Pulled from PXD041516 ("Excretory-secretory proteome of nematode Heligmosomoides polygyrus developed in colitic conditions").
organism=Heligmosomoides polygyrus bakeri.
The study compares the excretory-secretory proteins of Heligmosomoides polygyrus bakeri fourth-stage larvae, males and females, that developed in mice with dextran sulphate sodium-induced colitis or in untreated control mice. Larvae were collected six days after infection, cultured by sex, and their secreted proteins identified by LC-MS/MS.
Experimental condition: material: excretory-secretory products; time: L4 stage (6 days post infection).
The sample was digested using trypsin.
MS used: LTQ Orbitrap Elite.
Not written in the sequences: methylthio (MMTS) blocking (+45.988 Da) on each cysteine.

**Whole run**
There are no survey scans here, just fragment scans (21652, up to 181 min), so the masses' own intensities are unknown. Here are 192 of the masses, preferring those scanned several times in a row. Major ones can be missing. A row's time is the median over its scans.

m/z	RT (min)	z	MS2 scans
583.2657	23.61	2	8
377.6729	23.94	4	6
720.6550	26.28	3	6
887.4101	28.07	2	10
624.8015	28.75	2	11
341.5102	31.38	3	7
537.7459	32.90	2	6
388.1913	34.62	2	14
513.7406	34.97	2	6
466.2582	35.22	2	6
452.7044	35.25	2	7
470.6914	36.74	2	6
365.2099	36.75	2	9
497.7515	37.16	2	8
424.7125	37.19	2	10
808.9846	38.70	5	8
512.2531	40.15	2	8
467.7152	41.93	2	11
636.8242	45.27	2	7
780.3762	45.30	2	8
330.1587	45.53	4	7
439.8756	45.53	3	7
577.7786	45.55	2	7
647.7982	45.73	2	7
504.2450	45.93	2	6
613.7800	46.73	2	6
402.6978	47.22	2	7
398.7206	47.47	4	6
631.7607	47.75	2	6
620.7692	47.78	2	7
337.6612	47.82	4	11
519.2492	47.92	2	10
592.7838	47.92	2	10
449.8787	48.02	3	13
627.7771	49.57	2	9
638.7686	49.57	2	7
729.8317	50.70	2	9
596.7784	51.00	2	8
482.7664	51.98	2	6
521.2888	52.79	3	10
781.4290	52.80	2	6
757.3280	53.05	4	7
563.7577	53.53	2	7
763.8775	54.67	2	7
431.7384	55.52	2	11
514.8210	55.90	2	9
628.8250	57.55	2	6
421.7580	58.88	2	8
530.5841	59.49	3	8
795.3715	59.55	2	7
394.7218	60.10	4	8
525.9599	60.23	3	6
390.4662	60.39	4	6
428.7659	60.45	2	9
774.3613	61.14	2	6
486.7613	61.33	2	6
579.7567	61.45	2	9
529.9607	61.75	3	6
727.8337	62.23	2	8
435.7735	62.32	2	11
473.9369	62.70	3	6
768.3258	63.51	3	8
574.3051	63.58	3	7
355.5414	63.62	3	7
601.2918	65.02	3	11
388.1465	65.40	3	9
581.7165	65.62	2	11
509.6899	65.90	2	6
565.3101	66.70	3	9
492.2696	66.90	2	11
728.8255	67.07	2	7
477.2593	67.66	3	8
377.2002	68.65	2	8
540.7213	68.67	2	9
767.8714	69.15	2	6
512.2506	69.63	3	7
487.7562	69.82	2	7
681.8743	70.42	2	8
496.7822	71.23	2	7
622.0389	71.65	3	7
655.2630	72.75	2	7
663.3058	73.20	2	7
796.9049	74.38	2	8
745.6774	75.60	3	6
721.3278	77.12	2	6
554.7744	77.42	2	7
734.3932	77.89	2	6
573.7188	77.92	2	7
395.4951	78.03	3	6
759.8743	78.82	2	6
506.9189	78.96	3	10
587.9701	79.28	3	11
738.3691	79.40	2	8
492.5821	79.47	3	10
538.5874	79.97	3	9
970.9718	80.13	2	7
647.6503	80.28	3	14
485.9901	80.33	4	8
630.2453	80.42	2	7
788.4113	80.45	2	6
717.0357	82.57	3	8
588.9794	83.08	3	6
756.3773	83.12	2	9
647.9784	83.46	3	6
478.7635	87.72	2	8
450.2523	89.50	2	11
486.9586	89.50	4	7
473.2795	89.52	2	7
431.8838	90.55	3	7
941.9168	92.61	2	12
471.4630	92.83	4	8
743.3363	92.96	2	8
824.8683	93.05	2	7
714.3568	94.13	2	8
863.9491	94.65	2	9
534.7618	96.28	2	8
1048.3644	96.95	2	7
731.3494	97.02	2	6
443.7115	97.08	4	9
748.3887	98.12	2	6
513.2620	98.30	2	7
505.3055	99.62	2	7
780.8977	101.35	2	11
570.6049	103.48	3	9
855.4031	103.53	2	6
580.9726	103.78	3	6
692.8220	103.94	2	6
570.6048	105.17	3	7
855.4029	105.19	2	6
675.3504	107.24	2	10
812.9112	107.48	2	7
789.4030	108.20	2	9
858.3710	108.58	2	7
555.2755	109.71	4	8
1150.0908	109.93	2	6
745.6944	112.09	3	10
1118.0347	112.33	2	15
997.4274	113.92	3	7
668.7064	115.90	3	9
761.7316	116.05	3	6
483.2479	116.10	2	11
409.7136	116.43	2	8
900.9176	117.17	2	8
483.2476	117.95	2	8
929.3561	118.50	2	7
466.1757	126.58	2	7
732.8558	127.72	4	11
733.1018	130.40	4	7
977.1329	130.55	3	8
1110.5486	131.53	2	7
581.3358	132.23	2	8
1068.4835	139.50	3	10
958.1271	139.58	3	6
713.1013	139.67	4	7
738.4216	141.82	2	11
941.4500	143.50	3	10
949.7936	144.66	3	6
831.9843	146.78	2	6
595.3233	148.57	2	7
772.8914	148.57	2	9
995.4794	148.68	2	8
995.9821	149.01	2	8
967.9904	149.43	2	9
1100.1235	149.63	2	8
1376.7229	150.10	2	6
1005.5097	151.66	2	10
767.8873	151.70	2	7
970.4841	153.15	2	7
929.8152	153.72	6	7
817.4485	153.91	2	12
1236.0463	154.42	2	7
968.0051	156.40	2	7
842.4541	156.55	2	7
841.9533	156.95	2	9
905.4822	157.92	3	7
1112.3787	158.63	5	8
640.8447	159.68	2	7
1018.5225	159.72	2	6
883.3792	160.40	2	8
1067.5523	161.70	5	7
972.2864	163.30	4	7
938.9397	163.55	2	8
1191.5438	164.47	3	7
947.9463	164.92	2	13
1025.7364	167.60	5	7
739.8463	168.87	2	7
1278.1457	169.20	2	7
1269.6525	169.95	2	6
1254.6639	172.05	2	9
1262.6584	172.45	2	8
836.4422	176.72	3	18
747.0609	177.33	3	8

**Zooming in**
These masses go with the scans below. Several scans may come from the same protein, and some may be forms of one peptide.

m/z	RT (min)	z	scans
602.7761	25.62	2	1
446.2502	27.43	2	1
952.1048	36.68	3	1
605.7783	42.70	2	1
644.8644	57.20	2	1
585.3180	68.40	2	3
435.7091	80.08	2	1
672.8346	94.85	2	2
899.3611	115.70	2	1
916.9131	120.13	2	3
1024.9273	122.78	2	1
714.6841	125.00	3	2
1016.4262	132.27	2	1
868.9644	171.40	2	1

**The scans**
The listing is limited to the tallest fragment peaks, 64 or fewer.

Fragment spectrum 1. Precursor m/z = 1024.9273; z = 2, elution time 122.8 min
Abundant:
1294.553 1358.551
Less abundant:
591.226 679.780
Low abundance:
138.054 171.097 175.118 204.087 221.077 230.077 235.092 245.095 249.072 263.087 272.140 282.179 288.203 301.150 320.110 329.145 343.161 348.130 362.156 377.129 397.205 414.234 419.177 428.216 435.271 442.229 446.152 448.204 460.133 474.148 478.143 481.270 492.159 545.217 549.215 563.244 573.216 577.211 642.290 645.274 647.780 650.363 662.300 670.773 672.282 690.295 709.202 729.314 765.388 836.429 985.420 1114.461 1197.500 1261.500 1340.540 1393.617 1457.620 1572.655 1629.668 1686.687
Best candidate: VCLGGDVPM(+15.99)ECADSQFIR as its M+1 isotope
ID confidence: 98%
Matched peaks: y1 at 175.118, a2 at 221.077, GGD internal at 230.077, CL-CO internal at 235.092, PM(+15.99) internal at 245.095, b2 at 249.072, CL internal at 263.087, y2 at 288.203, CLG internal at 320.110, GGDV internal at 329.145, LGGD internal at 343.161, b3 at 362.156, CLGG internal at 377.129, b4 at 419.177, y3 at 435.271, b6-H2O at 573.216, b6 at 591.226, y11-CH4SO^2+ at 647.780, y5 at 650.363, a7 at 662.300, y11-H2O^2+ at 670.773, b7-H2O at 672.282, y11^2+ at 679.780, b7 at 690.295, PM(+15.99)ECAD internal at 709.202, y12^2+ at 729.314, y6 at 765.388, y7 at 836.429, y8 at 985.420, y9 at 1114.461, y10-CH4SO at 1197.500, y10 at 1261.500, y11-CH4SO at 1294.553, y11-H2O at 1340.540, y11 at 1358.551, y12-CH4SO at 1393.617, y12 at 1457.620, y13 at 1572.655, y14 at 1629.668, y15 at 1686.687

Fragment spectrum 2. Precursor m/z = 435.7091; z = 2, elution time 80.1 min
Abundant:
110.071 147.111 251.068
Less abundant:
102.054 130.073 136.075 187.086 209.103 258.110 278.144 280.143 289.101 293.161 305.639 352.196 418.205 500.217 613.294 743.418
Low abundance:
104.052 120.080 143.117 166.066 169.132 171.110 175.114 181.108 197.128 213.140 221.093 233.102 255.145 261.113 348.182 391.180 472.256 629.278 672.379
Best candidate: unassigned

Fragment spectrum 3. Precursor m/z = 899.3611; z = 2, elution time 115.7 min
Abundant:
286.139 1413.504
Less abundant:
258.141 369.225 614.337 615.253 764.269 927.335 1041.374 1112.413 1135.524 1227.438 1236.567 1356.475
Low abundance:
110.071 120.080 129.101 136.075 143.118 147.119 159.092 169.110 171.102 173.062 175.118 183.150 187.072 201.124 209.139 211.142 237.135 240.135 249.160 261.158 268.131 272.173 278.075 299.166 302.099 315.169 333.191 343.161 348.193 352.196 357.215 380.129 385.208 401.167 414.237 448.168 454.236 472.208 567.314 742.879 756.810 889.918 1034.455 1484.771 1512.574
Best candidate: DGLVGEDANYCPCPPR
ID confidence: 99%
Matched peaks: Y immonium at 136.075, y1 at 175.118, GE internal at 187.072, a3 at 258.141, b3-H2O at 268.131, y2 at 272.173, b3 at 286.139, GED internal at 302.099, y3-NH3 at 352.196, a4 at 357.215, y3 at 369.225, b4 at 385.208, VGED internal at 401.167, y6 at 764.269, y7 at 927.335, y8 at 1041.374, y9 at 1112.413, y10 at 1227.438, y11 at 1356.475, y12 at 1413.504, y13 at 1512.574

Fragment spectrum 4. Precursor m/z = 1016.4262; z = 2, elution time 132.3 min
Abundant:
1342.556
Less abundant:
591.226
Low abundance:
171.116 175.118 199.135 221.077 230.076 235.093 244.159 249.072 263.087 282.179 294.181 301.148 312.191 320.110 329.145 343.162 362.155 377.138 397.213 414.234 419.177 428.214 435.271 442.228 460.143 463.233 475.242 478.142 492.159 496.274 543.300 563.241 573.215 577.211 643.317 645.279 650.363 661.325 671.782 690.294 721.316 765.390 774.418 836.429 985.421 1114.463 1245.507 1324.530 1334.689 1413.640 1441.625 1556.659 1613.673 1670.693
Best candidate: VCLGGDVPMECADSQFIR
ID confidence: 99%
Matched peaks: y1 at 175.118, a2 at 221.077, GGD internal at 230.076, CL-CO internal at 235.093, b2 at 249.072, CL internal at 263.087, CLG internal at 320.110, GGDV internal at 329.145, LGGD internal at 343.162, b3 at 362.155, b4 at 419.177, y3 at 435.271, b6-H2O at 573.215, b6 at 591.226, y5 at 650.363, y11^2+ at 671.782, b7 at 690.294, y12^2+ at 721.316, y6 at 765.390, y7 at 836.429, y8 at 985.421, y9 at 1114.463, y10 at 1245.507, y11 at 1342.556, y12 at 1441.625, y13 at 1556.659, y14 at 1613.673, y15 at 1670.693

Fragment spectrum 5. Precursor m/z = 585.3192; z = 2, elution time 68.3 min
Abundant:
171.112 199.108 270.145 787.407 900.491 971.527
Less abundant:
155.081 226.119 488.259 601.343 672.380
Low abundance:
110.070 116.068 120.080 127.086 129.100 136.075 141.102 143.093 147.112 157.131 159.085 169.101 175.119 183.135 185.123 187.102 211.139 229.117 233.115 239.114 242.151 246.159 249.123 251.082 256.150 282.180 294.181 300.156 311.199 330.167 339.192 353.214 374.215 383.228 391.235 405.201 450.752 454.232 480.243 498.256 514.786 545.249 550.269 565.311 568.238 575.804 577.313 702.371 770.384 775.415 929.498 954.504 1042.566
Best candidate: TPALGGSGGPSLR
ID confidence: 35%
Matched peaks: GP-CO internal at 127.086, GP internal at 155.081, a2 at 171.112, y1 at 175.119, b2 at 199.108, a3 at 242.151, b3 at 270.145, PAL internal at 282.180, b4 at 383.228, y10^2+ at 450.752, y9-NH3 at 770.384, y9 at 787.407, y10 at 900.491, y11-NH3 at 954.504, y11 at 971.527

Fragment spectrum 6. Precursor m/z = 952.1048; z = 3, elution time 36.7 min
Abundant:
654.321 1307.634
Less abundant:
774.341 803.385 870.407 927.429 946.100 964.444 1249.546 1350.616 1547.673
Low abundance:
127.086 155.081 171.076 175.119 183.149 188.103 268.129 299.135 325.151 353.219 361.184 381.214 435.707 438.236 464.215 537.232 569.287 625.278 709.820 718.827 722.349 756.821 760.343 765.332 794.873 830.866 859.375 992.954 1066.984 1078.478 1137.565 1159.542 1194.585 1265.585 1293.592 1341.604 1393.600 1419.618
Best candidate: GPP(+15.99)GPDGKP(+15.99)GADGNP(+15.99)GQP(+15.99)GPIGPP(+15.99)GQNGER
ID confidence: 70%
Matched peaks: a2 at 127.086, b2 at 155.081, P(+15.99)G internal at 171.076, y1 at 175.119, b3 at 268.129, P(+15.99)GQ internal at 299.135, b4 at 325.151, y3 at 361.184, P(+15.99)GPI internal at 381.214, y8^2+ at 435.707, P(+15.99)GPIG internal at 438.236, y9^2+ at 464.215, b6 at 537.232, y11^2+ at 569.287, b14^2+ at 625.278, y13^2+ at 654.321, b8 at 722.349, b17-H2O^2+ at 765.332, b17^2+ at 774.341, y16-NH3^2+ at 794.873, y16^2+ at 803.385, b18^2+ at 830.866, b19^2+ at 859.375, y8 at 870.407, y9 at 927.429, parent-H2O^3+ at 946.100, b21^2+ at 964.444, b22^2+ at 992.954, y22^2+ at 1066.984, b12 at 1078.478, y11 at 1137.565, y24^2+ at 1159.542, y12 at 1194.585, b14 at 1249.546, y26^2+ at 1265.585, y13 at 1307.634, y28-H2O^2+ at 1341.604, y28^2+ at 1350.616, b16 at 1419.618, b17 at 1547.673

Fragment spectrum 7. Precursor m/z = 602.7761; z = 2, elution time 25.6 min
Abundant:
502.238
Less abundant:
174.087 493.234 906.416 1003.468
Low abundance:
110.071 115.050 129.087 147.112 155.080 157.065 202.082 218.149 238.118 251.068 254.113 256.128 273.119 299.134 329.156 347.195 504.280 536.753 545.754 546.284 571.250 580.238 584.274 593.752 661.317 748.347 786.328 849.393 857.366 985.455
Best candidate: NSPGTSDAQEAK
ID confidence: 99%
Matched peaks: y1 at 147.112, PG internal at 155.080, a2 at 174.087, b2 at 202.082, y2 at 218.149, PGT-H2O internal at 238.118, PGT internal at 256.128, b3 at 299.134, y3 at 347.195, y10-H2O^2+ at 493.234, y10^2+ at 502.238, y11-H2O^2+ at 536.753, y11^2+ at 545.754, y5 at 546.284, y6 at 661.317, y7 at 748.347, y8 at 849.393, y9 at 906.416, y10-H2O at 985.455, y10 at 1003.468

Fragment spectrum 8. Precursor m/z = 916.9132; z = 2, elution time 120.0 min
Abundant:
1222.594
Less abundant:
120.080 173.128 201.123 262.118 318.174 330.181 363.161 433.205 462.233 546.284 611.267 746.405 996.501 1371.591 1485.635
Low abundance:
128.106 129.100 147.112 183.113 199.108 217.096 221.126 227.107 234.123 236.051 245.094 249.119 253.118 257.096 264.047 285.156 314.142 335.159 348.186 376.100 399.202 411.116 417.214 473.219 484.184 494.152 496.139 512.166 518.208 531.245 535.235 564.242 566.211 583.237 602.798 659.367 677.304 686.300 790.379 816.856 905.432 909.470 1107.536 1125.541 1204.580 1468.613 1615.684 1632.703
Best candidate: VTFNCPESYSILDGNK
ID confidence: 99%
Matched peaks: F immonium at 120.080, y1 at 147.112, a2 at 173.128, b2-H2O at 183.113, b2 at 201.123, FN-CO internal at 234.123, NC-CO internal at 236.051, FN internal at 262.118, NC internal at 264.047, y3 at 318.174, b3-H2O at 330.181, CPE internal at 376.100, FNC internal at 411.116, y4 at 433.205, b4 at 462.233, TFNC internal at 512.166, y5 at 546.284, y11-H2O^2+ at 602.798, y6 at 659.367, y12^2+ at 686.300, y7 at 746.405, y14^2+ at 816.856, y8 at 909.470, y9 at 996.501, y10-H2O at 1107.536, y10 at 1125.541, y11-H2O at 1204.580, y11 at 1222.594, y12 at 1371.591, y13-NH3 at 1468.613, y13 at 1485.635, y14-NH3 at 1615.684, y14 at 1632.703

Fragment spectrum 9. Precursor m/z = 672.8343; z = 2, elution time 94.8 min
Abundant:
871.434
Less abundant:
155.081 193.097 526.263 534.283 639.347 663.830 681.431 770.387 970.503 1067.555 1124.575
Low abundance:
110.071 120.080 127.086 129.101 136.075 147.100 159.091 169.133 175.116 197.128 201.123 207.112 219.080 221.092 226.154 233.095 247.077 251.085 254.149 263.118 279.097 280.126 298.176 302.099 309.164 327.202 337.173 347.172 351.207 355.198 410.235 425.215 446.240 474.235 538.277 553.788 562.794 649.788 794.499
Best candidate: GYGPVTMLTYSR
ID confidence: 99%
Matched peaks: GP-CO internal at 127.086, Y immonium at 136.075, GP internal at 155.081, PV-CO internal at 169.133, a2 at 193.097, PV internal at 197.128, VT internal at 201.123, b2 at 221.092, TM internal at 233.095, GPV internal at 254.149, PVT internal at 298.176, GPVT internal at 355.198, y3 at 425.215, a5 at 446.240, b5 at 474.235, y4 at 526.263, y9^2+ at 534.283, y10-H2O^2+ at 553.788, y10^2+ at 562.794, y5 at 639.347, parent-H2O^2+ at 663.830, y6 at 770.387, y7 at 871.434, y8 at 970.503, y9 at 1067.555, y10 at 1124.575

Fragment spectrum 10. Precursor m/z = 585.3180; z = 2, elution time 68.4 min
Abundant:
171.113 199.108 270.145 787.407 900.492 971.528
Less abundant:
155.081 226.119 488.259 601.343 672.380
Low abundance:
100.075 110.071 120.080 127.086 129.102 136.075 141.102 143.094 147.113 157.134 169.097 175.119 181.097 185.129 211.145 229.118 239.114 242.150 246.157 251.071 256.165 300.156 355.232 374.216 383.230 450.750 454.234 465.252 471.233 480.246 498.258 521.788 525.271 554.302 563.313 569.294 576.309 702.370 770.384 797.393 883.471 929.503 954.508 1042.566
Best candidate: TPALGGSGGPSLR
ID confidence: 75%
Matched peaks: GP-CO internal at 127.086, PA-CO internal at 141.102, GP internal at 155.081, AL-CO internal at 157.134, PA internal at 169.097, a2 at 171.113, y1 at 175.119, b2-H2O at 181.097, AL internal at 185.129, b2 at 199.108, a3 at 242.150, b3 at 270.145, a4 at 355.232, b4 at 383.230, y10^2+ at 450.750, parent-H2O^2+ at 576.309, y9-NH3 at 770.384, y9 at 787.407, y10-NH3 at 883.471, y10 at 900.492, y11-NH3 at 954.508, y11 at 971.528

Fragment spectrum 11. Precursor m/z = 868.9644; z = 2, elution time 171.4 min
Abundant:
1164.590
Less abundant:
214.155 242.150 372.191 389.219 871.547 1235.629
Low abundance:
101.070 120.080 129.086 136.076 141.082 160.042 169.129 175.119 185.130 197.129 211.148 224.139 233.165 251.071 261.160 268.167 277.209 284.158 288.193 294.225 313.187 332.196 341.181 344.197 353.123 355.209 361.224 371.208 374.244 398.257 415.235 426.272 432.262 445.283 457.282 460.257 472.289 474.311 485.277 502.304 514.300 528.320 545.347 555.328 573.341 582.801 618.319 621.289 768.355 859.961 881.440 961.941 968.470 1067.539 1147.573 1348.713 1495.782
Best candidate: QLFLAPVSLFCPSLR
ID confidence: 99%
Matched peaks: a1 at 101.070, F immonium at 120.080, y1 at 175.119, LA internal at 185.130, PV internal at 197.129, a2 at 214.155, b2-H2O at 224.139, LF-CO internal at 233.165, b2 at 242.150, LF internal at 261.160, APV internal at 268.167, PVS internal at 284.158, FLA internal at 332.196, a3 at 361.224, b3-H2O at 371.208, b3-NH3 at 372.191, LFL internal at 374.244, b3 at 389.219, LFLA internal at 445.283, y4 at 472.289, a4 at 474.311, b4-NH3 at 485.277, b4 at 502.304, a5 at 545.347, b5-H2O at 555.328, b5 at 573.341, y10^2+ at 582.801, y11^2+ at 618.319, y5 at 621.289, y6 at 768.355, parent-H2O^2+ at 859.961, y7 at 881.440, y8 at 968.470, y9 at 1067.539, y10-NH3 at 1147.573, y10 at 1164.590, y11 at 1235.629, y12 at 1348.713, y13 at 1495.782

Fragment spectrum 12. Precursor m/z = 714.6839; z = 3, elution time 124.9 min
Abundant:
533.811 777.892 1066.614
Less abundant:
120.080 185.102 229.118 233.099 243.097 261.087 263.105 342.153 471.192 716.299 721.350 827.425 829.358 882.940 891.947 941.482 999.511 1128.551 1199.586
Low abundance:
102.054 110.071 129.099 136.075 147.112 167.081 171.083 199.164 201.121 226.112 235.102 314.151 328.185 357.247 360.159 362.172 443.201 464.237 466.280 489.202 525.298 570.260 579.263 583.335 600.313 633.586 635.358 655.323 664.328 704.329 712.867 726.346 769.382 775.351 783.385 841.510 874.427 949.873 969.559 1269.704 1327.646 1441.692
Best candidate: EMVEVLNQAEGIIHDTESK
ID confidence: 99%
Matched peaks: a1 at 102.054, H immonium at 110.071, y1 at 147.112, VE internal at 229.118, b2 at 261.087, VEV internal at 328.185, b3 at 360.159, y4 at 464.237, b4-H2O at 471.192, b4 at 489.202, b5-H2O at 570.260, y5 at 579.263, y12-H2O^2+ at 655.323, y12^2+ at 664.328, y13^2+ at 721.350, y14-NH3^2+ at 769.382, y14^2+ at 777.892, y15^2+ at 827.425, y16-H2O^2+ at 882.940, y16^2+ at 891.947, y17^2+ at 941.482, y9 at 999.511, y10 at 1128.551, y11 at 1199.586, y12 at 1327.646, y13 at 1441.692

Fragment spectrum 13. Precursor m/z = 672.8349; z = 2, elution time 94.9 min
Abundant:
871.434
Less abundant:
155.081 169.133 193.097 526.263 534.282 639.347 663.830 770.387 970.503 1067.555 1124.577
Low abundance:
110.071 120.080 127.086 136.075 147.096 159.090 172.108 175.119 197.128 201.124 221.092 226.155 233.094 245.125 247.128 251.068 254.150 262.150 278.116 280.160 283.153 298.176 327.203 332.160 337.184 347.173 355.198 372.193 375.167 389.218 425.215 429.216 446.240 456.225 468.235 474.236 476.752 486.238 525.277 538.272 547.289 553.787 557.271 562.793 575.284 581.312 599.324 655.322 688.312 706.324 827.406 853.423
The same precursor as scan 9 and at about the same time. The peaks in common include scan 9's y5, y6, y7, y8, y9, y9^2+, y10 and y10^2+.
Best candidate: GYGPVTMLTYSR
ID confidence: 99%
Matched peaks: GP-CO internal at 127.086, Y immonium at 136.075, GP internal at 155.081, PV-CO internal at 169.133, y1 at 175.119, a2 at 193.097, PV internal at 197.128, VT internal at 201.124, b2 at 221.092, TM internal at 233.094, y2-NH3 at 245.125, GPV internal at 254.150, y2 at 262.150, b3 at 278.116, PVT internal at 298.176, a4 at 347.173, GPVT internal at 355.198, b4 at 375.167, y3 at 425.215, PVTM internal at 429.216, a5 at 446.240, b5-H2O at 456.225, b5 at 474.236, y8-H2O^2+ at 476.752, y9-H2O^2+ at 525.277, y4 at 526.263, y9^2+ at 534.282, a6 at 547.289, y10-H2O^2+ at 553.787, b6-H2O at 557.271, y10^2+ at 562.793, b6 at 575.284, y5 at 639.347, parent-H2O^2+ at 663.830, b7-H2O at 688.312, b7 at 706.324, y6 at 770.387, y7-H2O at 853.423, y7 at 871.434, y8 at 970.503, y9 at 1067.555, y10 at 1124.577

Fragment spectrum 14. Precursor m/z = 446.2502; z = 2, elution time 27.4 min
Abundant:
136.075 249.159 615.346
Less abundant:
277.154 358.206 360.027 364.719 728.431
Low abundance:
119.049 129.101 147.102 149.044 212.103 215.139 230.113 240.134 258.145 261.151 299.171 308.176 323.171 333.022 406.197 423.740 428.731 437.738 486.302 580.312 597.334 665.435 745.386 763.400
Best candidate: YLEKPNK
ID confidence: 99%
Matched peaks: y1-H2O at 129.101, Y immonium at 136.075, PN internal at 212.103, EK-H2O internal at 240.134, a2 at 249.159, EK internal at 258.145, b2 at 277.154, y5-H2O^2+ at 299.171, y5^2+ at 308.176, y3 at 358.206, y6^2+ at 364.719, b3 at 406.197, parent-NH3^2+ at 437.738, y4 at 486.302, y5-H2O at 597.334, y5 at 615.346, y6 at 728.431, b6 at 745.386

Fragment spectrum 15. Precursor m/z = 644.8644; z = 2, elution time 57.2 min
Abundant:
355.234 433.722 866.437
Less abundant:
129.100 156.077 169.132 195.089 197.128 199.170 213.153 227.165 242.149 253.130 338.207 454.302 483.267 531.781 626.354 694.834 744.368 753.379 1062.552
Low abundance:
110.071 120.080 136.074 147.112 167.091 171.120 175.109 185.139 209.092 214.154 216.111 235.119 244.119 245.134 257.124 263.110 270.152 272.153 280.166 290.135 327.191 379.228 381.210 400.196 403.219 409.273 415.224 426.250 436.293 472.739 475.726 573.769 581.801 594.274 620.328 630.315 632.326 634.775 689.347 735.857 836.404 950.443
Best candidate: no reliable match

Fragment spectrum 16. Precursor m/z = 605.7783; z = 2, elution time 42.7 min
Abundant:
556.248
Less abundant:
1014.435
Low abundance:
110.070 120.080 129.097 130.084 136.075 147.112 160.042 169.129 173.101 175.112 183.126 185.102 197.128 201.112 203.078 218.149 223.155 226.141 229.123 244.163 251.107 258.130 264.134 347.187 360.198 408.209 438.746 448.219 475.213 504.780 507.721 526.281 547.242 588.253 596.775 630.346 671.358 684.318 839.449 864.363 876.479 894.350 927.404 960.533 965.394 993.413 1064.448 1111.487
Best candidate: VPSGADISDEAK, carrying a sodium ion in place of a proton (+21.982 Da) at an undetermined site
ID confidence: 90%
Matched peaks: y1-NH3 at 130.084, y1 at 147.112, b2 at 197.128, y2 at 218.149, y10^2+ at 507.721, y11-H2O^2+ at 547.242, y11^2+ at 556.248, parent-H2O^2+ at 596.775, y6 at 684.318, b9 at 864.363, y9 at 927.404, b10 at 993.413, y10 at 1014.435, b11 at 1064.448, y11 at 1111.487

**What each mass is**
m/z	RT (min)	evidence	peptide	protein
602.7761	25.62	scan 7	NSPGTSDAQEAK	Chaperone protein DnaK (A0A3P8BXD4)
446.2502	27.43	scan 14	YLEKPNK	Sushi domain-containing protein (A0A183GVF6)
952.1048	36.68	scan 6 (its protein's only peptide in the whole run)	GPP(+15.99)GPDGKP(+15.99)GADGNP(+15.99)GQP(+15.99)GPIGPP(+15.99)GQNGER (uncertain)	Collagen triple helix repeat protein (A0A183G226), if the peptide is right (rests on one peptide)
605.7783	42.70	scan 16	VPSGADISDEAK, carrying a sodium ion in place of a proton (+21.982 Da) at an undetermined site	SCP domain-containing protein (A0A3P7XQN6)
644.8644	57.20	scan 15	no label	-
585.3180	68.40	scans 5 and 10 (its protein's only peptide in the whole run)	TPALGGSGGPSLR (uncertain)	AC_N domain-containing protein (A0A3P8BBH7), if the peptide is right (rests on one peptide)
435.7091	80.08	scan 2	no label	-
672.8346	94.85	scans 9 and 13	GYGPVTMLTYSR	Sushi domain-containing protein (A0A183G694)
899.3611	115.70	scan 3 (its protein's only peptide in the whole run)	DGLVGEDANYCPCPPR	Collagen triple helix repeat protein (A0A183F6N3) (rests on one peptide)
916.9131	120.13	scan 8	VTFNCPESYSILDGNK	Sushi domain-containing protein (A0A183GVF6)
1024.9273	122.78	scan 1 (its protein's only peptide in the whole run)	VCLGGDVPM(+15.99)ECADSQFIR as its M+1 isotope	PAN domain protein (A0A183F1S4) (rests on one peptide)
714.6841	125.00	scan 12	EMVEVLNQAEGIIHDTESK	Chaperone protein DnaK (A0A3P8BXD4)
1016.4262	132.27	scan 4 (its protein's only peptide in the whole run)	VCLGGDVPMECADSQFIR	PAN domain protein (A0A183F1S4) (rests on one peptide)
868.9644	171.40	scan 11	QLFLAPVSLFCPSLR	Sushi domain-containing protein (A0A183G694)

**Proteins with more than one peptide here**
- Scans 7 and 12: 2 peptides of Chaperone protein DnaK (HPBE_LOCUS22398, A0A3P8BXD4). These scans cover residues 17-35 and 99-110 of its 120 residues.
- Scans 8 and 14: 2 peptides of Sushi domain-containing protein (A0A183GVF6). These scans cover residues 29-44 and 96-102 of its 146 residues.
- Scans 9, 11 and 13: 2 peptides of Sushi domain-containing protein (HPBE_LOCUS17206, A0A183G694). These scans cover residues 31-42 and 116-130 of its 251 residues.